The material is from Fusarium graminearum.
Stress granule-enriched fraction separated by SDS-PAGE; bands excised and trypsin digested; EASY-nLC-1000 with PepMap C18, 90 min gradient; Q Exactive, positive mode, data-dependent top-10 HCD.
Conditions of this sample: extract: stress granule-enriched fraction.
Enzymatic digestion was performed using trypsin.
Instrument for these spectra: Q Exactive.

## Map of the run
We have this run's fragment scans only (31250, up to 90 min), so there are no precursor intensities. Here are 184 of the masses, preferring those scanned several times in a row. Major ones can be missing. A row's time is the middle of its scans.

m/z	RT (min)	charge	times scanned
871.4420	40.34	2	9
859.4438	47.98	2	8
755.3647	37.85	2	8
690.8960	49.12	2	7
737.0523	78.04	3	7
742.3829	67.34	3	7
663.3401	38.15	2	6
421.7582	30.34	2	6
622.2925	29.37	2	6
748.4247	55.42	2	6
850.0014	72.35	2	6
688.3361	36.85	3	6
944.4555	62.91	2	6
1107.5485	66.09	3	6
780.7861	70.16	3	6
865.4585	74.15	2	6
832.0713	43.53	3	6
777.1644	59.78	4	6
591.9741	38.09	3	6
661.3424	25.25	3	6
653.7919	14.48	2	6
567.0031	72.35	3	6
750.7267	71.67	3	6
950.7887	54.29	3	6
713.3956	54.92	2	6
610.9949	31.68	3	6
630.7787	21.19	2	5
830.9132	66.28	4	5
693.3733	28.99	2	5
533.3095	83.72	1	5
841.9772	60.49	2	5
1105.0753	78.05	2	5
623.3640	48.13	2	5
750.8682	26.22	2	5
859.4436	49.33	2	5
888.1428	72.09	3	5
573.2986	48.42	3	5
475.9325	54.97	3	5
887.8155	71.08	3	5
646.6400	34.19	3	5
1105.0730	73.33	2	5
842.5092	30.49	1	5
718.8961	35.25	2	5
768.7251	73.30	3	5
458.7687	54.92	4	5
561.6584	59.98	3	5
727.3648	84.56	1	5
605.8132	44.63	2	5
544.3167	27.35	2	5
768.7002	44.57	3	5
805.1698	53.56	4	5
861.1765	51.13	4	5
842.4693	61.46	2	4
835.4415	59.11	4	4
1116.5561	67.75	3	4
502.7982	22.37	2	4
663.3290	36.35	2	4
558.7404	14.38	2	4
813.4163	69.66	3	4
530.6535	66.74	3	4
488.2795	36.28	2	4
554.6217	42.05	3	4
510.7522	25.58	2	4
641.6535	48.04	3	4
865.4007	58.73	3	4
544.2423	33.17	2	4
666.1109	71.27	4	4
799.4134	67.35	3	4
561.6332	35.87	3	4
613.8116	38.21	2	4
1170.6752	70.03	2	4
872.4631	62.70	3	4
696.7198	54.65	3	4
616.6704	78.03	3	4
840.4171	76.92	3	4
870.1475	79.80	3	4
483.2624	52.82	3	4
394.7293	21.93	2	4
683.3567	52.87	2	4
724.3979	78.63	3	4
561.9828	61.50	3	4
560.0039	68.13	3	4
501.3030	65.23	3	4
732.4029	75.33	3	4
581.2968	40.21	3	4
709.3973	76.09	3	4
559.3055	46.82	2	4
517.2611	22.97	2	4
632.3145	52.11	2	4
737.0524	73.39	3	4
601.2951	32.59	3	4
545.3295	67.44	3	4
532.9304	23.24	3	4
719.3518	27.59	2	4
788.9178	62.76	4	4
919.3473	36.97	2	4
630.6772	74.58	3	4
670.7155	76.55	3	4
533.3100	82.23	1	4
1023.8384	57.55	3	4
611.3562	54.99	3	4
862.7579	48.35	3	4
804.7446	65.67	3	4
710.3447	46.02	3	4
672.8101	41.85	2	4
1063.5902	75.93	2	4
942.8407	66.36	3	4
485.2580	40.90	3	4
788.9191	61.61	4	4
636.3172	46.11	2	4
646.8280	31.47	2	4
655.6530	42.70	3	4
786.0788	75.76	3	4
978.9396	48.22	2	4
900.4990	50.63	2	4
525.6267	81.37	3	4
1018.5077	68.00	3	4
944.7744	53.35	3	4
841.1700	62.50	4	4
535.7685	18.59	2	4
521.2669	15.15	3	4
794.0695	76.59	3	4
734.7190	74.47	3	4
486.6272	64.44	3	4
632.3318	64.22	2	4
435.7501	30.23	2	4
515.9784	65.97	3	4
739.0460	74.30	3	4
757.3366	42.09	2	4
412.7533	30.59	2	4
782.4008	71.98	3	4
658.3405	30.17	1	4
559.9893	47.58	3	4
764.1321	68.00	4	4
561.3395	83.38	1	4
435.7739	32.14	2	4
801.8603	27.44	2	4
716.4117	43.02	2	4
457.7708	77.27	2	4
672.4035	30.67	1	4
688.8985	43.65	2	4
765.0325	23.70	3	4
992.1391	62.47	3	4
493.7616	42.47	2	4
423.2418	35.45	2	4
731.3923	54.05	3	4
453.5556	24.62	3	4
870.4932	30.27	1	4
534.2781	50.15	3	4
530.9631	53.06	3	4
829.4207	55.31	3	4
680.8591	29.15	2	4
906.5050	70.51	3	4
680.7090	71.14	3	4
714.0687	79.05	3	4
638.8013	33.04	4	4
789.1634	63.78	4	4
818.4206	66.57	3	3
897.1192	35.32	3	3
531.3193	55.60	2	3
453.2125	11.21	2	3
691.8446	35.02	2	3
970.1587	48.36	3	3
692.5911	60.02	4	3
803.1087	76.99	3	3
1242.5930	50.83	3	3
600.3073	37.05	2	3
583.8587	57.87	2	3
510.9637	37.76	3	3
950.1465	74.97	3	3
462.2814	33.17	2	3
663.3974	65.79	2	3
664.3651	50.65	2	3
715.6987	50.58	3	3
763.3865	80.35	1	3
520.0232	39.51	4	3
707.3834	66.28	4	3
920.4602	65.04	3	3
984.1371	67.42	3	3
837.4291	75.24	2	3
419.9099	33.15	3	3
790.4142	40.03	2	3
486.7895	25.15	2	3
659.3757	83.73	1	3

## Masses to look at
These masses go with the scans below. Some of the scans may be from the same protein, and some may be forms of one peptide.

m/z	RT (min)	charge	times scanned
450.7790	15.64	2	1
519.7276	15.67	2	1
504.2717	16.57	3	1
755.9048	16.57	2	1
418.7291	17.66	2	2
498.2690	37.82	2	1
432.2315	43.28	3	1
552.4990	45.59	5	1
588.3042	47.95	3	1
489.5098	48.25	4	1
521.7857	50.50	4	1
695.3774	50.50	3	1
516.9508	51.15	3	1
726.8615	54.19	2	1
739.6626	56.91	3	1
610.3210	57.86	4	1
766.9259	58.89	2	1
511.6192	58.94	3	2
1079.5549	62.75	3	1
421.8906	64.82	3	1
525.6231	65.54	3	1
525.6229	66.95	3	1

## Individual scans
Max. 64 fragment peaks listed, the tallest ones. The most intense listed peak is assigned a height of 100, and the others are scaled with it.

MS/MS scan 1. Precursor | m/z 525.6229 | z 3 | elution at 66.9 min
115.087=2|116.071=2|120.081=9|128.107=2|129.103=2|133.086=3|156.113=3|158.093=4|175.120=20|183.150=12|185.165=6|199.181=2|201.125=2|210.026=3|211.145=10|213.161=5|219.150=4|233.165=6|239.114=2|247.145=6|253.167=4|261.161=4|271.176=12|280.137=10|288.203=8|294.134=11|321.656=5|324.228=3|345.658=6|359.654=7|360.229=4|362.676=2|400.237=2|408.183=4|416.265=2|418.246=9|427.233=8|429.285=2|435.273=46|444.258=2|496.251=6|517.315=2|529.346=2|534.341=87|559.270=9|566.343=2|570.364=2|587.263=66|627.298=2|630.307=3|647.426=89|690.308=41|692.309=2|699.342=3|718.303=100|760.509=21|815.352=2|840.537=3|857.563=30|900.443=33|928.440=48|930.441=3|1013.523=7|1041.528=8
Annotation: Imm-F at 120.081, a1 at 128.107, y1-NH3 at 158.093, y1 at 175.120, PL-CO internal at 183.150, IV-CO internal at 185.165, PL internal at 211.145, IV internal at 213.161, VF-CO internal at 219.150, FI-CO internal at 233.165, VF internal at 247.145, FI internal at 261.161, y2-NH3 at 271.176, y2 at 288.203, b4²⁺ at 294.134, PLI internal at 324.228, b5²⁺ at 359.654, IVF internal at 360.229, b6²⁺ at 408.183, y3-NH3 at 418.246, b3 at 427.233, y7²⁺ at 429.285, y3 at 435.273, y4-NH3 at 517.315, y4 at 534.341, a4 at 559.270, PLIVF internal at 570.364, b4 at 587.263, y5 at 647.426, a5 at 690.308, b5 at 718.303, y6 at 760.509, b6 at 815.352, y7-NH3 at 840.537, y7 at 857.563, a7 at 900.443, b7 at 928.440, b8 at 1041.528
Best match: [+42.0106]-LRDC[+57.0215]MPLIVFIR
Match confidence: 75%
Protein: 40S ribosomal protein S4 (FUG_LOCUS55317, A0A4E9D9E9, Gibberella zeae), if the peptide is right

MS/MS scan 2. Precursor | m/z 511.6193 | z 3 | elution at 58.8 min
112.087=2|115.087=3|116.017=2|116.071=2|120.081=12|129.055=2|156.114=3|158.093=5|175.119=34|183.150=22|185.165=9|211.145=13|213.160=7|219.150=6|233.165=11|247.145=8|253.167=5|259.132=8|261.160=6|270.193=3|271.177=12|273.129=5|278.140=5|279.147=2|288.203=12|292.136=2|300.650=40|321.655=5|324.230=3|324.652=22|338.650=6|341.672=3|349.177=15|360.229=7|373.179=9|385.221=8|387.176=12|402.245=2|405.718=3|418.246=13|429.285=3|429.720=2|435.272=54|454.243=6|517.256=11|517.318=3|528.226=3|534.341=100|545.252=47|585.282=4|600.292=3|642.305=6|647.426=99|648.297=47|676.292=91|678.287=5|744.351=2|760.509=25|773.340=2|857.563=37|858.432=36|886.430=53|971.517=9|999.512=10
Annotation: Imm-R-NH3 at 112.087, Imm-F at 120.081, y1-NH3 at 158.093, y1 at 175.119, PL-CO internal at 183.150, IV-CO internal at 185.165, PL internal at 211.145, IV internal at 213.160, VF-CO internal at 219.150, FI-CO internal at 233.165, VF internal at 247.145, b2-NH3 at 253.167, FI internal at 261.160, b2 at 270.193, y2-NH3 at 271.177, b4²⁺ at 273.129, y2 at 288.203, PLI internal at 324.230, b5²⁺ at 338.650, IVF internal at 360.229, b3 at 385.221, b6²⁺ at 387.176, y3-NH3 at 418.246, y7²⁺ at 429.285, y3 at 435.272, a4 at 517.256, y4-NH3 at 517.318, b4-NH3 at 528.226, y4 at 534.341, b4 at 545.252, y5 at 647.426, a5 at 648.297, b5 at 676.292, y6 at 760.509, b6 at 773.340, y7 at 857.563, a7 at 858.432, b7 at 886.430, a8 at 971.517, b8 at 999.512
Best match: LRDC[+57.0215]MPLIVFIR
Match confidence: 99%
Protein: 40S ribosomal protein S4 (FUG_LOCUS55317, A0A4E9D9E9, Gibberella zeae)

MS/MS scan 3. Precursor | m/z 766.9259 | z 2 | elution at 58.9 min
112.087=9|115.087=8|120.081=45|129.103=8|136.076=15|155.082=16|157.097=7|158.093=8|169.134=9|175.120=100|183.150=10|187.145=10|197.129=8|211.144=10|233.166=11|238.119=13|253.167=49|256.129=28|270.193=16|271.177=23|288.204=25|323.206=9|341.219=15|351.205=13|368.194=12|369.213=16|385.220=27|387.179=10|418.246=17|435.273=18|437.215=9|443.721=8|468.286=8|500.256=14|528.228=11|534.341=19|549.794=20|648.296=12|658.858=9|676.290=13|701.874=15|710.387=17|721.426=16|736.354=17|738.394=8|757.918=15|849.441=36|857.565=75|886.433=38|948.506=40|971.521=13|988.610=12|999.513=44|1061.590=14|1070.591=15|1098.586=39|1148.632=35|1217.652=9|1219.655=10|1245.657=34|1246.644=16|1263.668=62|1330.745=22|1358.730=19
The same neutral mass as scan 2, in a different charge state and at about the same time. The peaks in common include scan 2's b6²⁺, b7, b8, y1, y2, y3, y4 and y7.
Annotation: Imm-R-NH3 at 112.087, Imm-F at 120.081, y1-NH3 at 158.093, y1 at 175.120, PL-CO internal at 183.150, PL internal at 211.144, b2-NH3 at 253.167, b2 at 270.193, y2-NH3 at 271.177, y2 at 288.204, b3-NH3 at 368.194, b3 at 385.220, b6²⁺ at 387.179, y3-NH3 at 418.246, y3 at 435.273, b7²⁺ at 443.721, b8²⁺ at 500.256, b4-NH3 at 528.228, y4 at 534.341, b9²⁺ at 549.794, a5 at 648.296, b5 at 676.290, y11-NH3²⁺ at 701.874, y11²⁺ at 710.387, prec-H2O²⁺ at 757.918, y7 at 857.565, b7 at 886.433, a8 at 971.521, y8 at 988.610, b8 at 999.513, a9 at 1070.591, b9 at 1098.586, y9 at 1148.632, a10 at 1217.652, b10 at 1245.657, y10-NH3 at 1246.644, y10 at 1263.668, a11 at 1330.745, b11 at 1358.730
Best match: LRDC[+57.0215]MPLIVFIR
Match confidence: 99%
Protein: 40S ribosomal protein S4 (FUG_LOCUS55317, A0A4E9D9E9, Gibberella zeae)

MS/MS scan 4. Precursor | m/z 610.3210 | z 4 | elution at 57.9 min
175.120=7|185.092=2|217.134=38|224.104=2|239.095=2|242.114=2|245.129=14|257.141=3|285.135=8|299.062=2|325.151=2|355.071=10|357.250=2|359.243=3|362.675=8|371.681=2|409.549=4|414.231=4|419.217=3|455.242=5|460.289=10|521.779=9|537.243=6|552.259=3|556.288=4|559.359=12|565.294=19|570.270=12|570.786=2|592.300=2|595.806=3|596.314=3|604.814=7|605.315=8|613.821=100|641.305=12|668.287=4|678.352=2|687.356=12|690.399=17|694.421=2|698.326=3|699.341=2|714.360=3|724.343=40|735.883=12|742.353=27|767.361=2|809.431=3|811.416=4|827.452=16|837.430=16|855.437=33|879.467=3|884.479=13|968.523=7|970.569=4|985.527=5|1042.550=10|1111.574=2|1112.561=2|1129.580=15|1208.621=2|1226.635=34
Annotation: y1 at 175.120, PS internal at 185.092, PF-CO internal at 217.134, PSG-H2O internal at 224.104, PSG internal at 242.114, PF internal at 245.129, a2 at 257.141, b2 at 285.135, y3 at 359.243, b7-H2O²⁺ at 362.675, b7²⁺ at 371.681, y12³⁺ at 409.549, y7²⁺ at 414.231, b8-H2O²⁺ at 419.217, b4 at 455.242, y4 at 460.289, y10²⁺ at 521.779, PSGTGH internal at 537.243, b5-H2O at 552.259, y11-H2O²⁺ at 556.288, y5 at 559.359, y11²⁺ at 565.294, b5 at 570.270, y12-H2O²⁺ at 604.814, y12-H2O²⁺+i at 605.315, y12²⁺ at 613.821, b6 at 641.305, y13-H2O²⁺ at 678.352, y13²⁺ at 687.356, y6 at 690.399, a7 at 714.360, b7-H2O at 724.343, y14²⁺ at 735.883, b7 at 742.353, y7 at 827.452, b8-H2O at 837.430, b8 at 855.437, y8 at 884.479, b9 at 968.523, y9 at 985.527, y10 at 1042.550, y11-H2O at 1111.574, y11-NH3 at 1112.561, y11 at 1129.580, y12-H2O at 1208.621, y12 at 1226.635
Best match: HFGLDATLIPFPSGTGHMVTAIR
Match confidence: 99%
Protein: Ca3427-like PBP 2 domain-containing protein (MDCFG202_LOCUS546024, A0A9N8RPV2, Gibberella zeae)

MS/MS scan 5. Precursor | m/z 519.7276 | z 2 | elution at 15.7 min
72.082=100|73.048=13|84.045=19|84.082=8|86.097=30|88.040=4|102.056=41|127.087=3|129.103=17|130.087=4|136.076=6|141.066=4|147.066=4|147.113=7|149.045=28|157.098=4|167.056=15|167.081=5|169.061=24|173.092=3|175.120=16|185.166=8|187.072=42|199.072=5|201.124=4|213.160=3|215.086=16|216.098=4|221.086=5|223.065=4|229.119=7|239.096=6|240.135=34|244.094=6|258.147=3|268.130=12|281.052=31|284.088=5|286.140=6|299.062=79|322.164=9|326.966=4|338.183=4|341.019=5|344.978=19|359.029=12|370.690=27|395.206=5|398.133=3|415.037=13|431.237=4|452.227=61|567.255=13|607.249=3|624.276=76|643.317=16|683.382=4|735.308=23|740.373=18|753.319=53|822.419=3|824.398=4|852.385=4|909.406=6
Annotation: Imm-V at 72.082, Imm-E-H2O at 84.045, Imm-D at 88.040, a1 at 102.056, GV-CO internal at 129.103, Imm-Y at 136.076, GV internal at 157.098, b2-H2O at 169.061, y1 at 175.120, b2 at 187.072, VE-CO internal at 201.124, VE internal at 229.119, a3 at 258.147, b3-H2O at 268.130, b3 at 286.140, y2 at 338.183, y3 at 395.206, y4 at 452.227, y5 at 567.255, y6-NH3 at 607.249, y6 at 624.276, y7-H2O at 735.308, y7 at 753.319, y8 at 852.385, y9 at 909.406
Best match: EGVEGDGGYR
Match confidence: 99%
Protein: Ca3427-like PBP 2 domain-containing protein (MDCFG202_LOCUS546024, A0A9N8RPV2, Gibberella zeae)

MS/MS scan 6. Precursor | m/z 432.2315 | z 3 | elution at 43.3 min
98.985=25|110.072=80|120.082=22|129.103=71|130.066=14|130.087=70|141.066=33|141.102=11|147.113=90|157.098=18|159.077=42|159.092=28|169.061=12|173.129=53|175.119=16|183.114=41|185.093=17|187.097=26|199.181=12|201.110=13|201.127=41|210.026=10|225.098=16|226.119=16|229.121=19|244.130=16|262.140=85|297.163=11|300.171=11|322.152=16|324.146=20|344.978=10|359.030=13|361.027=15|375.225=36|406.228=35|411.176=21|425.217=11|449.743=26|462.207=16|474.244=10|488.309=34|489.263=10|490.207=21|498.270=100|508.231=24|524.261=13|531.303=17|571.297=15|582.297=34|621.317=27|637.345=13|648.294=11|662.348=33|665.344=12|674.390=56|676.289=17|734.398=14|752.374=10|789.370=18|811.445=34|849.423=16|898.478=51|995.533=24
Annotation: Imm-H at 110.072, y1-H2O at 129.103, y1-NH3 at 130.087, y1 at 147.113, PS-CO internal at 157.098, Imm-W at 159.092, PS internal at 185.093, SH internal at 225.098, b2 at 229.121, y2-H2O at 244.130, y2 at 262.140, WL internal at 300.171, PSH internal at 322.152, HW internal at 324.146, y3 at 375.225, y6²⁺ at 406.228, SHW internal at 411.176, y7²⁺ at 449.743, y4 at 488.309, y8-H2O²⁺ at 489.263, y8²⁺ at 498.270, PSHW internal at 508.231, SHWL internal at 524.261, y10-H2O²⁺ at 582.297, PSHWL internal at 621.317, y5 at 674.390, PSHWLL internal at 734.398, b7-H2O at 789.370, y6 at 811.445, y7 at 898.478, y8 at 995.533
Best match: LS[+27.9949]APSHWLLDK
Match confidence: 70%
Could also be: [+27.9949]-LSAPSHWLLDK, probability 10%
Protein: 40S ribosomal protein S4 (FUG_LOCUS55317, A0A4E9D9E9, Gibberella zeae), if the peptide is right

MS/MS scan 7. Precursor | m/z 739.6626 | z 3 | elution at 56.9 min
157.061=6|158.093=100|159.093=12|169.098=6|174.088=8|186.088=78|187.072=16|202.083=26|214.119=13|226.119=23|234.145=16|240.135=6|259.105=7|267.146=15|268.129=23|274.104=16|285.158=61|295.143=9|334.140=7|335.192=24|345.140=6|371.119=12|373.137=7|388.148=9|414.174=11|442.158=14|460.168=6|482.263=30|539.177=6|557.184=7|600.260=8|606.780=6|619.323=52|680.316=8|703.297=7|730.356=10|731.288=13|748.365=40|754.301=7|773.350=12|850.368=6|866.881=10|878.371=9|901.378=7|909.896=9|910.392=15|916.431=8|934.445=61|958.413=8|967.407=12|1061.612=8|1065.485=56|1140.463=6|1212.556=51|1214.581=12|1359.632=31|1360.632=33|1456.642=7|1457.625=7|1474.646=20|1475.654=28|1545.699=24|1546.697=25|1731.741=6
Annotation: a2 at 158.093, y3-H2O²⁺ at 159.093, NS-CO internal at 174.088, b2 at 186.088, GE internal at 187.072, NS internal at 202.083, VN internal at 214.119, y2 at 234.145, NSG internal at 259.105, b3-H2O at 267.146, b3-NH3 at 268.129, SGE internal at 274.104, b3 at 285.158, FF internal at 295.143, ADF internal at 334.140, y3 at 335.192, SGEA internal at 345.140, GEAD internal at 373.137, NSGE internal at 388.148, y4 at 482.263, WEHF internal at 600.260, y9²⁺ at 606.780, y5 at 619.323, y10²⁺ at 680.316, y6-H2O at 730.356, y6 at 748.365, y12²⁺ at 773.350, y15-NH3²⁺ at 901.378, y15²⁺ at 909.896, y15²⁺+i at 910.392, y7-H2O at 916.431, y7 at 934.445, y16-NH3²⁺ at 958.413, y8 at 1065.485, y9 at 1212.556, y10 at 1359.632, y10+i at 1360.632, y11-H2O at 1456.642, y11-NH3 at 1457.625, y11 at 1474.646, y11+i at 1475.654, y12 at 1545.699, y12+i at 1546.697, y14 at 1731.741
Best match: NAVNSGEADFFMWEHFTSK
Match confidence: 99%
Protein: Ca3427-like PBP 2 domain-containing protein (MDCFG202_LOCUS546024, A0A9N8RPV2, Gibberella zeae)

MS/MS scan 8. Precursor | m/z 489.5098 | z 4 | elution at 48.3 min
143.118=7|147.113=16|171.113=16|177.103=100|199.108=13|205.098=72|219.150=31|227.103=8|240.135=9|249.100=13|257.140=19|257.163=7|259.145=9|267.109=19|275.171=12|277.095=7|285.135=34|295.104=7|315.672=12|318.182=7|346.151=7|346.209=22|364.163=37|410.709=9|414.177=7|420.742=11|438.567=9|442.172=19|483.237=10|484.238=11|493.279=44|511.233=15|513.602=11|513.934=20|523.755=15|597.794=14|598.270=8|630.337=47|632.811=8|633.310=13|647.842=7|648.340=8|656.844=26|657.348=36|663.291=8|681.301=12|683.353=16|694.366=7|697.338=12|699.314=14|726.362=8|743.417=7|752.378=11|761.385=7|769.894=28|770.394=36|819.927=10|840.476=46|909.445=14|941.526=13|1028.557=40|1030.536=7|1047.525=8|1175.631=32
Annotation: a2 at 143.118, y1 at 147.113, b2 at 171.113, y2-H2O at 257.163, y2 at 275.171, y5²⁺ at 315.672, b3 at 318.182, PEH-H2O internal at 346.151, y3 at 346.209, PEH internal at 364.163, EHF internal at 414.177, y7²⁺ at 420.742, y4 at 493.279, PEHF internal at 511.233, y13³⁺ at 513.602, y13³⁺+i at 513.934, y5 at 630.337, y11-H2O²⁺ at 647.842, y11-H2O²⁺+i at 648.340, y11²⁺ at 656.844, y11²⁺+i at 657.348, PLHFAQ internal at 694.366, PEHFST internal at 699.314, y6 at 743.417, y13-NH3²⁺ at 761.385, y13²⁺ at 769.894, y13²⁺+i at 770.394, y7 at 840.476, y8 at 941.526, y9 at 1028.557, y10 at 1175.631
Best match: IGFVPEHFSTPLHFAQK
Match confidence: 99%
Protein: Ca3427-like PBP 2 domain-containing protein (MDCFG202_LOCUS546024, A0A9N8RPV2, Gibberella zeae)

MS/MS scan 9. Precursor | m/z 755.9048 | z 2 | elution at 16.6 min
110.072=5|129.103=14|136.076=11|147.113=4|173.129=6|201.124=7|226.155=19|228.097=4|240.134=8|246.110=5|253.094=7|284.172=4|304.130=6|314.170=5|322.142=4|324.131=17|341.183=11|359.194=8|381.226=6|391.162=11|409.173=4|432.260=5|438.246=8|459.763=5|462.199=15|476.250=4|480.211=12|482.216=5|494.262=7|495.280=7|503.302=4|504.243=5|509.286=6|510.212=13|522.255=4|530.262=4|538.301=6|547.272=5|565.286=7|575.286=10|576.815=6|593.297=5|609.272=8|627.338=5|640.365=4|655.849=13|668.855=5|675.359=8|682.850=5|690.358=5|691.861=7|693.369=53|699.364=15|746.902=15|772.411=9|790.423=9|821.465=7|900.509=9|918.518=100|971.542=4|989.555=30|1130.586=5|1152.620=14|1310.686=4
Annotation: Imm-H at 110.072, y1-H2O at 129.103, Imm-Y at 136.076, y1 at 147.113, a2 at 173.129, b2 at 201.124, PK internal at 226.155, SGT-H2O internal at 228.097, b3-H2O at 240.134, SGT internal at 246.110, y2 at 284.172, GTY-H2O internal at 304.130, GTY internal at 322.142, b4-H2O at 341.183, b4 at 359.194, y3 at 381.226, SGTY internal at 409.173, y4 at 438.246, y9²⁺ at 459.763, a5 at 494.262, y10²⁺ at 495.280, b5-H2O at 504.243, y5 at 509.286, b5 at 522.255, PKPSAG internal at 538.301, b6-H2O at 575.286, y11²⁺ at 576.815, b6 at 593.297, y12²⁺ at 627.338, y13²⁺ at 655.849, y7-H2O at 675.359, b14²⁺ at 682.850, y7 at 693.369, y14²⁺ at 699.364, prec-H2O²⁺ at 746.902, y8 at 821.465, y9-H2O at 900.509, y9 at 918.518, y10-H2O at 971.542, y10 at 989.555, b12 at 1130.586, y11 at 1152.620, y13 at 1310.686
Best match: LSGTYAPKPSAGPHK
Match confidence: 99%
Protein: 40S ribosomal protein S4 (FUG_LOCUS55317, A0A4E9D9E9, Gibberella zeae)

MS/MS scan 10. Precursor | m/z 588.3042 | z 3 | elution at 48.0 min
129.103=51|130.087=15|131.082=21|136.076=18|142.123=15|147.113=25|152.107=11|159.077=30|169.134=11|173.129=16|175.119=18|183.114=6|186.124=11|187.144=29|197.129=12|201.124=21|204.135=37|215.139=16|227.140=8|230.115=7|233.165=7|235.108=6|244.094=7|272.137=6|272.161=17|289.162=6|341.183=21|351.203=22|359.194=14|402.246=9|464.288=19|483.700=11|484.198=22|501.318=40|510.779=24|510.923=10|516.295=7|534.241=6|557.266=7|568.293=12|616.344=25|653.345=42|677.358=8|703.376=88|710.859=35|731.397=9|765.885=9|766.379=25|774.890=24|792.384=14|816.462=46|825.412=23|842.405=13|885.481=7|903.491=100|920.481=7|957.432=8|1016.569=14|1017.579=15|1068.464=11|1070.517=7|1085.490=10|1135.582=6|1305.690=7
Annotation: y1-H2O at 129.103, y1-NH3 at 130.087, y1 at 147.113, y2-H2O at 186.124, a2 at 187.144, b2-H2O at 197.129, y2 at 204.135, b2 at 215.139, y3 at 351.203, y4 at 464.288, y9²⁺ at 510.779, y10²⁺ at 568.293, y12²⁺ at 653.345, y13²⁺ at 710.859, y14-H2O²⁺ at 765.885, y14-NH3²⁺ at 766.379, y14²⁺ at 774.890, y15²⁺ at 825.412, y10 at 1135.582, y12 at 1305.690
Best match: LTQDGLDGRVEDLFGK
Match confidence: 99%
Protein: Ca3427-like PBP 2 domain-containing protein (MDCFG202_LOCUS546024, A0A9N8RPV2, Gibberella zeae)

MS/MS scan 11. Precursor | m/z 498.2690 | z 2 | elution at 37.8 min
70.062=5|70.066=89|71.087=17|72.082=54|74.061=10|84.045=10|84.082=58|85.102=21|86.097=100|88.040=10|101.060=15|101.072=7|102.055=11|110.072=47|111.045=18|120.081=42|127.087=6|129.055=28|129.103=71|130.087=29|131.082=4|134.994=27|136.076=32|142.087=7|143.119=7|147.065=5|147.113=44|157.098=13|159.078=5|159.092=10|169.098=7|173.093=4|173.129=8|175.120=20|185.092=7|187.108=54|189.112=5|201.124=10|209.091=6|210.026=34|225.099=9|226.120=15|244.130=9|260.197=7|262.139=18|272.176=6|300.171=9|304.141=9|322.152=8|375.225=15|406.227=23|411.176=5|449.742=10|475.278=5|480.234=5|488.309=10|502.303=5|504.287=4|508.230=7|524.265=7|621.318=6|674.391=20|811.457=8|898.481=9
Annotation: Imm-P at 70.066, Imm-K-NH3 at 84.082, Imm-L/I at 86.097, Imm-D at 88.040, Imm-H at 110.072, y1-H2O at 129.103, y1-NH3 at 130.087, y1 at 147.113, a2 at 157.098, Imm-W at 159.092, b2 at 185.092, SH internal at 225.099, y2-H2O at 244.130, y2 at 262.139, WL-CO internal at 272.176, WL internal at 300.171, b3-H2O at 304.141, b3 at 322.152, y3 at 375.225, y6²⁺ at 406.227, SHW internal at 411.176, y7²⁺ at 449.742, a4 at 480.234, y4 at 488.309, b4 at 508.230, SHWL internal at 524.265, b5 at 621.318, y5 at 674.391, y6 at 811.457, y7 at 898.481
Best match: PSHWLLDK
Match confidence: 99%
Protein: 40S ribosomal protein S4 (FUG_LOCUS55317, A0A4E9D9E9, Gibberella zeae)

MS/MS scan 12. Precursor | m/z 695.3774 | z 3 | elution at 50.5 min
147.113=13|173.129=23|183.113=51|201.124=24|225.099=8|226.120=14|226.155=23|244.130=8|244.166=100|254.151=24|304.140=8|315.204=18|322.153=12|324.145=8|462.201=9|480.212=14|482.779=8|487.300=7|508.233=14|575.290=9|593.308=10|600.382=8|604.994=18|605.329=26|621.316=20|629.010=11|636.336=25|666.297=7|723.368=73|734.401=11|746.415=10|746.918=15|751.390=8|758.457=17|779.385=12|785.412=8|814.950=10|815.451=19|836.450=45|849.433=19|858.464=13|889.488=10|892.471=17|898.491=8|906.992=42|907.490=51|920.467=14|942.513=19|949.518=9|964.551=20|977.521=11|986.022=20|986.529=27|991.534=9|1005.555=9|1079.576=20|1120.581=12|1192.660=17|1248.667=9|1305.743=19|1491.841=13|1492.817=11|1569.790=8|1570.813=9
Annotation: y1 at 147.113, a2 at 173.129, b2-H2O at 183.113, b2 at 201.124, SH internal at 225.099, y2-H2O at 226.155, DK internal at 244.130, y2 at 244.166, b3-H2O at 254.151, PSH-H2O internal at 304.140, y3 at 315.204, PSH internal at 322.153, HW internal at 324.145, y9²⁺ at 482.779, PSHW internal at 508.233, b6-H2O at 575.290, b6 at 593.308, y16³⁺ at 604.994, y16³⁺+i at 605.329, PSHWL internal at 621.316, y6 at 636.336, y7 at 723.368, PSHWLL internal at 734.401, y13²⁺ at 746.415, y13²⁺+i at 746.918, a7 at 751.390, b7 at 779.385, y14²⁺ at 814.950, y14²⁺+i at 815.451, y8 at 836.450, y15²⁺ at 858.464, b8 at 892.471, y16²⁺ at 906.992, y16²⁺+i at 907.490, y17²⁺ at 942.513, y9 at 964.551, y18²⁺ at 986.022, y18²⁺+i at 986.529, b9 at 1005.555, y10 at 1079.576, b10 at 1120.581, y11 at 1192.660, b11 at 1248.667, y12 at 1305.743
Best match: LSAPSHWLLDKLSGTYAPK
Match confidence: 99%
Protein: 40S ribosomal protein S4 (FUG_LOCUS55317, A0A4E9D9E9, Gibberella zeae)

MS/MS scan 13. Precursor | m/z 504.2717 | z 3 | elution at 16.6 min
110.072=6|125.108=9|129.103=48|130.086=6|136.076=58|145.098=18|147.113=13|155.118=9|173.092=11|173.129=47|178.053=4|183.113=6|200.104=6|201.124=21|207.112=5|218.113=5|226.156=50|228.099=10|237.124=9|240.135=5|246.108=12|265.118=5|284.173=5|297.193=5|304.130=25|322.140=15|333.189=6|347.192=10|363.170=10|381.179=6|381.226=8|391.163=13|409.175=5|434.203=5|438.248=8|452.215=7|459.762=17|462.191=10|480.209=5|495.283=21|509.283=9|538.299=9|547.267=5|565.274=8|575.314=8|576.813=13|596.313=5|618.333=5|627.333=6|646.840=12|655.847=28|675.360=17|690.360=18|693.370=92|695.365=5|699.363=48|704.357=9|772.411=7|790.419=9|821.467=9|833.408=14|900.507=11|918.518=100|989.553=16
Same neutral mass as scan 9, in a different charge state and at about the same time. Shared peaks include that scan's y9, y9²⁺, y10, y10²⁺, y11²⁺, y12²⁺, y13²⁺ and y14²⁺.
Annotation: Imm-H at 110.072, y1-H2O at 129.103, y1-NH3 at 130.086, Imm-Y at 136.076, y1 at 147.113, a2 at 173.129, b2-H2O at 183.113, b2 at 201.124, PK internal at 226.156, SGT-H2O internal at 228.099, TY-CO internal at 237.124, b3-H2O at 240.135, SGT internal at 246.108, TY internal at 265.118, y2 at 284.173, APK internal at 297.193, GTY-H2O internal at 304.130, GTY internal at 322.140, y7²⁺ at 347.192, y3 at 381.226, SGTY internal at 409.175, y4 at 438.248, y9²⁺ at 459.762, y10²⁺ at 495.283, y5 at 509.283, PKPSAG internal at 538.299, PSAGPH internal at 547.267, y11²⁺ at 576.813, y6 at 596.313, y12-H2O²⁺ at 618.333, y12²⁺ at 627.333, y13-H2O²⁺ at 646.840, y13²⁺ at 655.847, y7-H2O at 675.360, y14-H2O²⁺ at 690.360, y7 at 693.370, y14²⁺ at 699.363, y8 at 821.467, y9-H2O at 900.507, y9 at 918.518, y10 at 989.553
Best match: LSGTYAPKPSAGPHK
Match confidence: 99%
Protein: 40S ribosomal protein S4 (FUG_LOCUS55317, A0A4E9D9E9, Gibberella zeae)

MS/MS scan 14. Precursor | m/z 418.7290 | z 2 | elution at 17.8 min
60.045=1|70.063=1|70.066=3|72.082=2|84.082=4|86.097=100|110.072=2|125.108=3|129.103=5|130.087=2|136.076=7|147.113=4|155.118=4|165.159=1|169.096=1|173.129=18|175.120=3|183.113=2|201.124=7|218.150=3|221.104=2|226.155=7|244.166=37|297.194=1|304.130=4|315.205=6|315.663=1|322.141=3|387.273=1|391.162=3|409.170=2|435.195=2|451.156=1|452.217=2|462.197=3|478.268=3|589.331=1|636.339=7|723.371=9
Against scan 13, this peptide measures about 674.35 Da lighter. The peaks in common include that scan's b2 and y1. Moved by the same mass: scan 13's y9 to 244.166 (y2 here), y10 to 315.205 (y3 here).
Annotation: Imm-S at 60.045, Imm-P at 70.066, Imm-K-NH3 at 84.082, Imm-L/I at 86.097, y1-H2O at 129.103, y1-NH3 at 130.087, Imm-Y at 136.076, y1 at 147.113, AP internal at 169.096, a2 at 173.129, b2-H2O at 183.113, b2 at 201.124, y2-H2O at 226.155, y2 at 244.166, y3-H2O at 297.194, GTY-H2O internal at 304.130, y3 at 315.205, GTY internal at 322.141, y4 at 478.268, y6 at 636.339, y7 at 723.371
Best match: LSGTYAPK
Match confidence: 99%
Protein: 40S ribosomal protein S4 (FUG_LOCUS55317, A0A4E9D9E9, Gibberella zeae)

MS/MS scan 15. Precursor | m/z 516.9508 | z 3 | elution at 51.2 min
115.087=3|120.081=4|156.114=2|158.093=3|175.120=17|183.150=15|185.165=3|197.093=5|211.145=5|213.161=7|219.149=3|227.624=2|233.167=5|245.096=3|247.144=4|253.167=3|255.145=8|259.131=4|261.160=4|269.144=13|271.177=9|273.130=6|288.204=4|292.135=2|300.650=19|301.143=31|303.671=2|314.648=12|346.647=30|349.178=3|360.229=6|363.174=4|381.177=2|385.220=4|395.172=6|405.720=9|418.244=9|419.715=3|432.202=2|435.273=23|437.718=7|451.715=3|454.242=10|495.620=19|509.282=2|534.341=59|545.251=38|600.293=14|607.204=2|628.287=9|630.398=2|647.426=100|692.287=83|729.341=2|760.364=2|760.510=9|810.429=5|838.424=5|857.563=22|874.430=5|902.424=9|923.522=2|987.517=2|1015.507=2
Relative to scan 3, the neutral mass is about 15.99 Da heavier. Shared peaks include scan 3's b3, y1, y2, y3, y4 and y7. Moved by the same mass, divided by the ion's charge: scan 3's b5 to 692.287, b6²⁺ to 395.172, b7 to 902.424, b7²⁺ to 451.715, b8 to 1015.507.
Annotation: Imm-F at 120.081, y1-NH3 at 158.093, y1 at 175.120, PL-CO internal at 183.150, IV-CO internal at 185.165, PL internal at 211.145, IV internal at 213.161, VF-CO internal at 219.149, FI-CO internal at 233.167, M[+15.9949]P internal at 245.096, VF internal at 247.144, b2-NH3 at 253.167, FI internal at 261.160, y2-NH3 at 271.177, b4²⁺ at 273.130, y2 at 288.204, b5²⁺ at 346.647, IVF internal at 360.229, b3 at 385.220, b6²⁺ at 395.172, y3-NH3 at 418.244, y3 at 435.273, b7²⁺ at 451.715, prec-CH4SO³⁺ at 495.620, y4 at 534.341, b4 at 545.251, b5-CH4SO at 628.287, y5-NH3 at 630.398, y5 at 647.426, b5 at 692.287, y6 at 760.510, b7-CH4SO at 838.424, y7 at 857.563, a7 at 874.430, b7 at 902.424, a8 at 987.517, b8 at 1015.507
Best match: LRDC[+57.0215]M[+15.9949]PLIVFIR
Match confidence: 99%
Protein: 40S ribosomal protein S4 (FUG_LOCUS55317, A0A4E9D9E9, Gibberella zeae)

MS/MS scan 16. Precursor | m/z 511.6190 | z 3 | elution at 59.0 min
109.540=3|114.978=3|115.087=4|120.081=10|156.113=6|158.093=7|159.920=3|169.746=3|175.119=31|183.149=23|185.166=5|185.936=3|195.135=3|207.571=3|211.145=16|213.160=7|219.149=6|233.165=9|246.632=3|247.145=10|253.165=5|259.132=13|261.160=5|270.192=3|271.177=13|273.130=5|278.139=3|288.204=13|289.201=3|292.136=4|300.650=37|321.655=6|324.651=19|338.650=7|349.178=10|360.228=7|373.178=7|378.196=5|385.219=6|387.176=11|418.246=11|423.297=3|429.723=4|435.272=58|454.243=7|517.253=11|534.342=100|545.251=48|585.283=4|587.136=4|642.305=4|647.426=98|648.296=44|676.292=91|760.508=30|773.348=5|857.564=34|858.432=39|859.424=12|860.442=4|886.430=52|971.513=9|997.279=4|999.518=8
Same precursor as scan 2 and at about the same time. The peaks in common include that scan's b8, y1, y2, y3, y4, y5, y6 and y7.
Annotation: Imm-F at 120.081, y1-NH3 at 158.093, y1 at 175.119, PL-CO internal at 183.149, IV-CO internal at 185.166, PL internal at 211.145, IV internal at 213.160, VF-CO internal at 219.149, FI-CO internal at 233.165, VF internal at 247.145, b2-NH3 at 253.165, FI internal at 261.160, b2 at 270.192, y2-NH3 at 271.177, b4²⁺ at 273.130, y2 at 288.204, b5²⁺ at 338.650, IVF internal at 360.228, b3 at 385.219, b6²⁺ at 387.176, y3-NH3 at 418.246, PLIV internal at 423.297, y3 at 435.272, a4 at 517.253, y4 at 534.342, b4 at 545.251, y5 at 647.426, a5 at 648.296, b5 at 676.292, y6 at 760.508, b6 at 773.348, y7 at 857.564, a7 at 858.432, b7 at 886.430, a8 at 971.513, b8 at 999.518
Best match: LRDC[+57.0215]MPLIVFIR
Match confidence: 99%
Protein: 40S ribosomal protein S4 (FUG_LOCUS55317, A0A4E9D9E9, Gibberella zeae)

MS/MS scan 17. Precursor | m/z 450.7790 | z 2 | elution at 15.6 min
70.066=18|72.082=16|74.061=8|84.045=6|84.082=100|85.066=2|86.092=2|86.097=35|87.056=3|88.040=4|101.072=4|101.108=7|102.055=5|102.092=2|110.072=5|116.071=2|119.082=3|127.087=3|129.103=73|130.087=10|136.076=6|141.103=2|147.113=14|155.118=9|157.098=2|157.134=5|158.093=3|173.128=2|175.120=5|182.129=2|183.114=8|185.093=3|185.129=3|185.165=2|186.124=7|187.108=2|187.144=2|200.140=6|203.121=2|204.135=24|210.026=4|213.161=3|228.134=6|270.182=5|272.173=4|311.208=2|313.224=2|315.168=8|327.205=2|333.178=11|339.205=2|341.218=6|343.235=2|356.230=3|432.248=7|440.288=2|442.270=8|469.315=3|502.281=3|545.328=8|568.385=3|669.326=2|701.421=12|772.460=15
Annotation: Imm-V at 72.082, Imm-E-H2O at 84.045, Imm-K-NH3 at 84.082, Imm-L/I at 86.097, a1 at 101.108, Imm-E at 102.055, y1-H2O at 129.103, y1-NH3 at 130.087, y1 at 147.113, b2-H2O at 182.129, b2-NH3 at 183.114, y2-H2O at 186.124, y2-NH3 at 187.108, b2 at 200.140, y2 at 204.135, AGV internal at 228.134, GVL internal at 270.182, y3-H2O at 315.168, y3 at 333.178, b4-NH3 at 339.205, AGVL internal at 341.218, b4 at 356.230, y4 at 432.248, prec-NH3²⁺ at 442.270, b5 at 469.315, y5 at 545.328, b6 at 568.385, y7 at 701.421, y8 at 772.460
Best match: KAGVLVEGK
Match confidence: 99%
Protein: Ca3427-like PBP 2 domain-containing protein (MDCFG202_LOCUS546024, A0A9N8RPV2, Gibberella zeae)

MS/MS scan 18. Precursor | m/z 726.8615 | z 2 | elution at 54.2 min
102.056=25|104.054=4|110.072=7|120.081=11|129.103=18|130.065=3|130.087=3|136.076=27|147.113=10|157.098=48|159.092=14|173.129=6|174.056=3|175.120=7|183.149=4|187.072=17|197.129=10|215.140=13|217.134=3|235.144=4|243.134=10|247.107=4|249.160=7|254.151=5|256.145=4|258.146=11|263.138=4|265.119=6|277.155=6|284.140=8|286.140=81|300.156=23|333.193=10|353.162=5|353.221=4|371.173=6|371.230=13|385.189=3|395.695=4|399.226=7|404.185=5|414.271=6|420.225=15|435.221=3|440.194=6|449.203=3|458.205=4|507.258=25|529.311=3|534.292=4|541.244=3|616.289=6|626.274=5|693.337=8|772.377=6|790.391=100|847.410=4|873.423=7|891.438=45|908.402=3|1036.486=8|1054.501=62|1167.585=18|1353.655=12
Annotation: Imm-E at 102.056, a2 at 129.103, y1-NH3 at 130.087, Imm-Y at 136.076, y1 at 147.113, b2 at 157.098, Imm-W at 159.092, GE internal at 187.072, EI-CO internal at 215.140, EI internal at 243.134, YT-H2O internal at 247.107, IY-CO internal at 249.160, PW-CO internal at 256.145, a3 at 258.146, YT internal at 265.119, IY internal at 277.155, PW internal at 284.140, b3 at 286.140, GEI internal at 300.156, y2 at 333.193, PWS-H2O internal at 353.162, PWS internal at 371.173, a4 at 371.230, TPW internal at 385.189, y6²⁺ at 395.695, b4 at 399.226, y3 at 420.225, PWSS internal at 458.205, y4 at 507.258, y5 at 693.337, y6-H2O at 772.377, y6 at 790.391, y7-H2O at 873.423, y7 at 891.438, y8-H2O at 1036.486, y8 at 1054.501, y9 at 1167.585, y11 at 1353.655
Best match: VGEIYTPWSSWK
Match confidence: 99%
Protein: Ca3427-like PBP 2 domain-containing protein (MDCFG202_LOCUS546024, A0A9N8RPV2, Gibberella zeae)

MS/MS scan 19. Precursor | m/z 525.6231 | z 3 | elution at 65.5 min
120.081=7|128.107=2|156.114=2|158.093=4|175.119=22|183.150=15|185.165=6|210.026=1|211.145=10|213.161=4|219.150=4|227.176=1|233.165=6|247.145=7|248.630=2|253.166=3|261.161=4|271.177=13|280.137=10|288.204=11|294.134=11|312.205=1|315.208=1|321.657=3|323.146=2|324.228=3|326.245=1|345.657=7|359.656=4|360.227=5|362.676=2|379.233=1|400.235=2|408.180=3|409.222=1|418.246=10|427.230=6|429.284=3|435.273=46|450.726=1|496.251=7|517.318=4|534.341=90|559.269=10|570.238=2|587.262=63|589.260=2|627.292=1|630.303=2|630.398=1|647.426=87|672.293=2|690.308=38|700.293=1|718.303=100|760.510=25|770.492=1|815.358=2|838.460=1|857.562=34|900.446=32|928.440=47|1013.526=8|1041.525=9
Relative to scan 3, this peptide measures about 42.01 Da heavier. Shared peaks include that scan's y1, y2, y3, y4 and y7. Moved by the same mass, divided by the ion's charge: that scan's b2 to 312.205, b3 to 427.230, b5 to 718.303, b6²⁺ to 408.180, b7 to 928.440.
Annotation: Imm-F at 120.081, a1 at 128.107, y1-NH3 at 158.093, y1 at 175.119, PL-CO internal at 183.150, IV-CO internal at 185.165, PL internal at 211.145, IV internal at 213.161, VF-CO internal at 219.150, LI internal at 227.176, FI-CO internal at 233.165, VF internal at 247.145, FI internal at 261.161, y2-NH3 at 271.177, y2 at 288.204, b4²⁺ at 294.134, b2 at 312.205, PLI internal at 324.228, LIV internal at 326.245, b5²⁺ at 359.656, IVF internal at 360.227, b6²⁺ at 408.180, b3-H2O at 409.222, y3-NH3 at 418.246, b3 at 427.230, y7²⁺ at 429.284, y3 at 435.273, y4-NH3 at 517.318, y4 at 534.341, a4 at 559.269, b4-NH3 at 570.238, b4 at 587.262, y5-NH3 at 630.398, y5 at 647.426, a5 at 690.308, b5-H2O at 700.293, b5 at 718.303, y6 at 760.510, b6 at 815.358, y7 at 857.562, a7 at 900.446, b7 at 928.440, a8 at 1013.526, b8 at 1041.525
Best match: [+42.0106]-LRDC[+57.0215]MPLIVFIR
Match confidence: 90%
Protein: 40S ribosomal protein S4 (FUG_LOCUS55317, A0A4E9D9E9, Gibberella zeae)

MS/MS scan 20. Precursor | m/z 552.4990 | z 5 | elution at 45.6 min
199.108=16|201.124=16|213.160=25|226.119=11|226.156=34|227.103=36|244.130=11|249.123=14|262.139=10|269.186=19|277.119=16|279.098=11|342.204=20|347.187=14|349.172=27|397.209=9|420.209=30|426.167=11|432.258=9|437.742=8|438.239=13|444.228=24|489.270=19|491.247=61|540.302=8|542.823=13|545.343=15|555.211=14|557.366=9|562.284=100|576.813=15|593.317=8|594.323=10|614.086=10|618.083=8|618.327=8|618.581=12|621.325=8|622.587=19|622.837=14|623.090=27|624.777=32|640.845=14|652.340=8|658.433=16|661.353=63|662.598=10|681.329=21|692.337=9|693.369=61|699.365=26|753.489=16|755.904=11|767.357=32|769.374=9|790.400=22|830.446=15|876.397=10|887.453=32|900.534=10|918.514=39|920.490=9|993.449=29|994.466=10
Against scan 9, this peptide measures about 1247.66 Da heavier. Shared peaks include scan 9's b2, y4, y7, y9, y11²⁺ and y14²⁺.
Annotation: b2 at 201.124, y7²⁺ at 347.187, y4 at 438.239, y11²⁺ at 576.813, y12-H2O²⁺ at 618.327, y7 at 693.369, y14²⁺ at 699.365, y15²⁺ at 755.904, y9 at 918.514
Best match: LSAPSHWLLDKLSGTYAPKPSAGPHK
Match confidence: 90%
Protein: 40S ribosomal protein S4 (FUG_LOCUS55317, A0A4E9D9E9, Gibberella zeae)
Likely interfering peptide: LVEFYDPEVAAASDK [z=3] - b2 at 213.160, y2 at 262.139, b3 at 342.204, y3 at 349.172, y4 at 420.209, b4 at 489.270, y5 at 491.247, y6 at 562.284, y7 at 661.353, b6 at 767.357, y8 at 790.400, y9 at 887.453

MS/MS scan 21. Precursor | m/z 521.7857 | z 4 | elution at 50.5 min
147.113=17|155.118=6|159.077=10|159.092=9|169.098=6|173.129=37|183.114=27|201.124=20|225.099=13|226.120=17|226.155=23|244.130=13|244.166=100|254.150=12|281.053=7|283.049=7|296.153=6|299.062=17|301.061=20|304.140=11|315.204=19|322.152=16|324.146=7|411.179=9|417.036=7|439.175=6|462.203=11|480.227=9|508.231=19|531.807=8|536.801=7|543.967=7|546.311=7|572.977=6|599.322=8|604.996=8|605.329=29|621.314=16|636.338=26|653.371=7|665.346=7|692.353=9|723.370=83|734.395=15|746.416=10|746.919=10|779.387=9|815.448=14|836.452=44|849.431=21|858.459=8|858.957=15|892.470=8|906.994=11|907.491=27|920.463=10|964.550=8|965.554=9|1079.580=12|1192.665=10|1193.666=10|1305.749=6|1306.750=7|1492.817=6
The same neutral mass as scan 12, at another charge and at about the same time. Shared peaks include that scan's y9, y10, y11, y12, y13²⁺, y15²⁺, y16²⁺ and y16³⁺.
Annotation: y1 at 147.113, SA internal at 159.077, Imm-W at 159.092, AP internal at 169.098, a2 at 173.129, b2-H2O at 183.114, b2 at 201.124, SH internal at 225.099, y2-H2O at 226.155, DK internal at 244.130, y2 at 244.166, b3-H2O at 254.150, HW-CO internal at 296.153, PSH-H2O internal at 304.140, y3 at 315.204, PSH internal at 322.152, HW internal at 324.146, SHW internal at 411.179, PSHW internal at 508.231, y16³⁺ at 604.996, PSHWL internal at 621.314, y6 at 636.338, y12²⁺ at 653.371, y7 at 723.370, y13²⁺ at 746.416, y13²⁺+i at 746.919, b7 at 779.387, y8 at 836.452, y15²⁺ at 858.459, y15²⁺+i at 858.957, b8 at 892.470, y16²⁺ at 906.994, y9 at 964.550, y9+i at 965.554, y10 at 1079.580, y11 at 1192.665, y11+i at 1193.666, y12 at 1305.749, y12+i at 1306.750
Best match: LSAPSHWLLDKLSGTYAPK
Match confidence: 99%
Protein: 40S ribosomal protein S4 (FUG_LOCUS55317, A0A4E9D9E9, Gibberella zeae)

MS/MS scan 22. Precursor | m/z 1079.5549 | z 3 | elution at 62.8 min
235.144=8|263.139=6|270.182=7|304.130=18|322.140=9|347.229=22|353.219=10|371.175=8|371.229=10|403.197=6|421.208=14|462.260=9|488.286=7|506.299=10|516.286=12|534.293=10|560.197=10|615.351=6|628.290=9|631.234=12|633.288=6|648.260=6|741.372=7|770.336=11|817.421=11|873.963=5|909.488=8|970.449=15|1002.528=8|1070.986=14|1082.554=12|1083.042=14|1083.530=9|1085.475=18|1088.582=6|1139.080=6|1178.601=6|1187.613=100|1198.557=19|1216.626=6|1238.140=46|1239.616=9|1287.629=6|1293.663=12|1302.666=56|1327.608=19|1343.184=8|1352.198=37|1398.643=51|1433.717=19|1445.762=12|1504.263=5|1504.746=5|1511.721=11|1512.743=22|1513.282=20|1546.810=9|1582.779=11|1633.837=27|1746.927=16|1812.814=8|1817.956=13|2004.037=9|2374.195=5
Annotation: YV-CO internal at 235.144, YV internal at 263.139, b3 at 270.182, GTY-H2O internal at 304.130, GTY internal at 322.140, y3 at 347.229, b4-H2O at 353.219, PLC[+57.0215] internal at 371.175, b4 at 371.229, VGTY internal at 421.208, y4 at 462.260, a5 at 506.299, b5-H2O at 516.286, b5 at 534.293, b6-H2O at 615.351, PLC[+57.0215]WA internal at 628.290, PLC[+57.0215]WAI internal at 741.372, y16²⁺ at 817.421, y17²⁺ at 873.963, y18²⁺ at 909.488, y19²⁺ at 1002.528, y20²⁺ at 1082.554, y10 at 1088.582, y21²⁺ at 1139.080, y22-H2O²⁺ at 1178.601, y22²⁺ at 1187.613, y23²⁺ at 1238.140, y24-H2O²⁺ at 1293.663, y24²⁺ at 1302.666, y25-H2O²⁺ at 1343.184, y25²⁺ at 1352.198, y26²⁺ at 1433.717, y14 at 1445.762, y28-NH3²⁺ at 1504.263, y28²⁺ at 1512.743, y15 at 1546.810, y16 at 1633.837, y17 at 1746.927, y18 at 1817.956, y19 at 2004.037, y22 at 2374.195
Best match: LVGTYVETPLC[+57.0215]WAISTGSGRPEITSVDSLK
Match confidence: 99%
Protein: Ca3427-like PBP 2 domain-containing protein (MDCFG202_LOCUS546024, A0A9N8RPV2, Gibberella zeae)
Likely interfering peptide: QAFDDAIAELDSLSEESYR [z=2] - b6 at 648.260, y6 at 770.336, y8 at 970.449, y9 at 1085.475, y10 at 1198.557, y11 at 1327.608, y12 at 1398.643, y13 at 1511.721, y16 at 1812.814

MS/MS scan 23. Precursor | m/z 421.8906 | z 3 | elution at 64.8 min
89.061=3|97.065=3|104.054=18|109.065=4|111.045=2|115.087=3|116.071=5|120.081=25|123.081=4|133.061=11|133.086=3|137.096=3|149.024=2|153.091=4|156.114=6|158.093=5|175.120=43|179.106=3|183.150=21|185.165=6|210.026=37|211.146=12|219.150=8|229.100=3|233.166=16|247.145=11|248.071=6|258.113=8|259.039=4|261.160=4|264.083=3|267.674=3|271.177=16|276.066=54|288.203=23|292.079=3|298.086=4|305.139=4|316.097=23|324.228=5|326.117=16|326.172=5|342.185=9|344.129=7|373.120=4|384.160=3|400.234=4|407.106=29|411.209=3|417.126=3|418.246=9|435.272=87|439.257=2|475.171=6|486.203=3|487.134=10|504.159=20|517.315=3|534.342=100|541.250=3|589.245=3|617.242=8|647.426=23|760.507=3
Against scan 16, the neutral mass is about 269.19 Da lighter. Shared peaks include scan 16's y1, y2, y3, y4, y5 and y6. Shifted by that mass: scan 16's b4 to 276.066 (b2 here), b5 to 407.106 (b3 here), b6 to 504.159 (b4 here), b7 to 617.242 (b5 here).
Annotation: Imm-M at 104.054, Imm-F at 120.081, y1-NH3 at 158.093, y1 at 175.120, PL-CO internal at 183.150, PL internal at 211.146, VF-CO internal at 219.150, MP internal at 229.100, FI-CO internal at 233.166, VF internal at 247.145, a2 at 248.071, FI internal at 261.160, C[+57.0215]M-CO internal at 264.083, y4²⁺ at 267.674, y2-NH3 at 271.177, b2 at 276.066, y2 at 288.203, C[+57.0215]M internal at 292.079, PLI internal at 324.228, MPL internal at 342.185, b3 at 407.106, y3-NH3 at 418.246, y3 at 435.272, b4 at 504.159, y4-NH3 at 517.315, y4 at 534.342, a5 at 589.245, b5 at 617.242, y5 at 647.426, y6 at 760.507
Best match: DC[+57.0215]MPLIVFIR
Match confidence: 99%
Protein: 40S ribosomal protein S4 (FUG_LOCUS55317, A0A4E9D9E9, Gibberella zeae)

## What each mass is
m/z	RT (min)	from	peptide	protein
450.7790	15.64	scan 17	KAGVLVEGK	Ca3427-like PBP 2 domain-containing protein (A0A9N8RPV2)
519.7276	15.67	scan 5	EGVEGDGGYR	Ca3427-like PBP 2 domain-containing protein (A0A9N8RPV2)
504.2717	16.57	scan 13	LSGTYAPKPSAGPHK	40S ribosomal protein S4 (A0A4E9D9E9)
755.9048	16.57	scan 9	LSGTYAPKPSAGPHK	40S ribosomal protein S4 (A0A4E9D9E9)
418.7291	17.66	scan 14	LSGTYAPK	40S ribosomal protein S4 (A0A4E9D9E9)
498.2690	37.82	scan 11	PSHWLLDK	40S ribosomal protein S4 (A0A4E9D9E9)
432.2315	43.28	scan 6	LS[+27.9949]APSHWLLDK (uncertain)	40S ribosomal protein S4 (A0A4E9D9E9), if the peptide is right
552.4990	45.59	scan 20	LSAPSHWLLDKLSGTYAPKPSAGPHK	40S ribosomal protein S4 (A0A4E9D9E9)
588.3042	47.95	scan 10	LTQDGLDGRVEDLFGK	Ca3427-like PBP 2 domain-containing protein (A0A9N8RPV2)
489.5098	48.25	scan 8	IGFVPEHFSTPLHFAQK	Ca3427-like PBP 2 domain-containing protein (A0A9N8RPV2)
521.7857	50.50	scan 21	LSAPSHWLLDKLSGTYAPK	40S ribosomal protein S4 (A0A4E9D9E9)
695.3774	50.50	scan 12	LSAPSHWLLDKLSGTYAPK	40S ribosomal protein S4 (A0A4E9D9E9)
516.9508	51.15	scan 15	LRDC[+57.0215]M[+15.9949]PLIVFIR	40S ribosomal protein S4 (A0A4E9D9E9)
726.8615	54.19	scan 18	VGEIYTPWSSWK	Ca3427-like PBP 2 domain-containing protein (A0A9N8RPV2)
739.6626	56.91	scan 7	NAVNSGEADFFMWEHFTSK	Ca3427-like PBP 2 domain-containing protein (A0A9N8RPV2)
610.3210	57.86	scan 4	HFGLDATLIPFPSGTGHMVTAIR	Ca3427-like PBP 2 domain-containing protein (A0A9N8RPV2)
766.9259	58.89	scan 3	LRDC[+57.0215]MPLIVFIR	40S ribosomal protein S4 (A0A4E9D9E9)
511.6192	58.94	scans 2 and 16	LRDC[+57.0215]MPLIVFIR	40S ribosomal protein S4 (A0A4E9D9E9)
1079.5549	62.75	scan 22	LVGTYVETPLC[+57.0215]WAISTGSGRPEITSVDSLK	Ca3427-like PBP 2 domain-containing protein (A0A9N8RPV2)
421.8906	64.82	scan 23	DC[+57.0215]MPLIVFIR	40S ribosomal protein S4 (A0A4E9D9E9)
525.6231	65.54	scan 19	[+42.0106]-LRDC[+57.0215]MPLIVFIR	40S ribosomal protein S4 (A0A4E9D9E9)
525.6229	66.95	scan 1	[+42.0106]-LRDC[+57.0215]MPLIVFIR (uncertain)	40S ribosomal protein S4 (A0A4E9D9E9), if the peptide is right

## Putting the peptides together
- Scans 2, 3, 9, 11, 12, 13, 14, 15, 16, 19, 20, 21 and 23: 7 peptides of 40S ribosomal protein S4 (FUG_LOCUS55317, A0A4E9D9E9, Gibberella zeae). These scans cover residues 652-689 of its 901 residues. Scans 1 and 6 may belong here too.
- Scans 4, 5, 7, 8, 10, 17, 18 and 22: 8 peptides of Ca3427-like PBP 2 domain-containing protein (MDCFG202_LOCUS546024, A0A9N8RPV2, Gibberella zeae). These scans cover residues 153-192, 213-252, 302-320, 331-342, 349-364 and 424-432 of its 443 residues.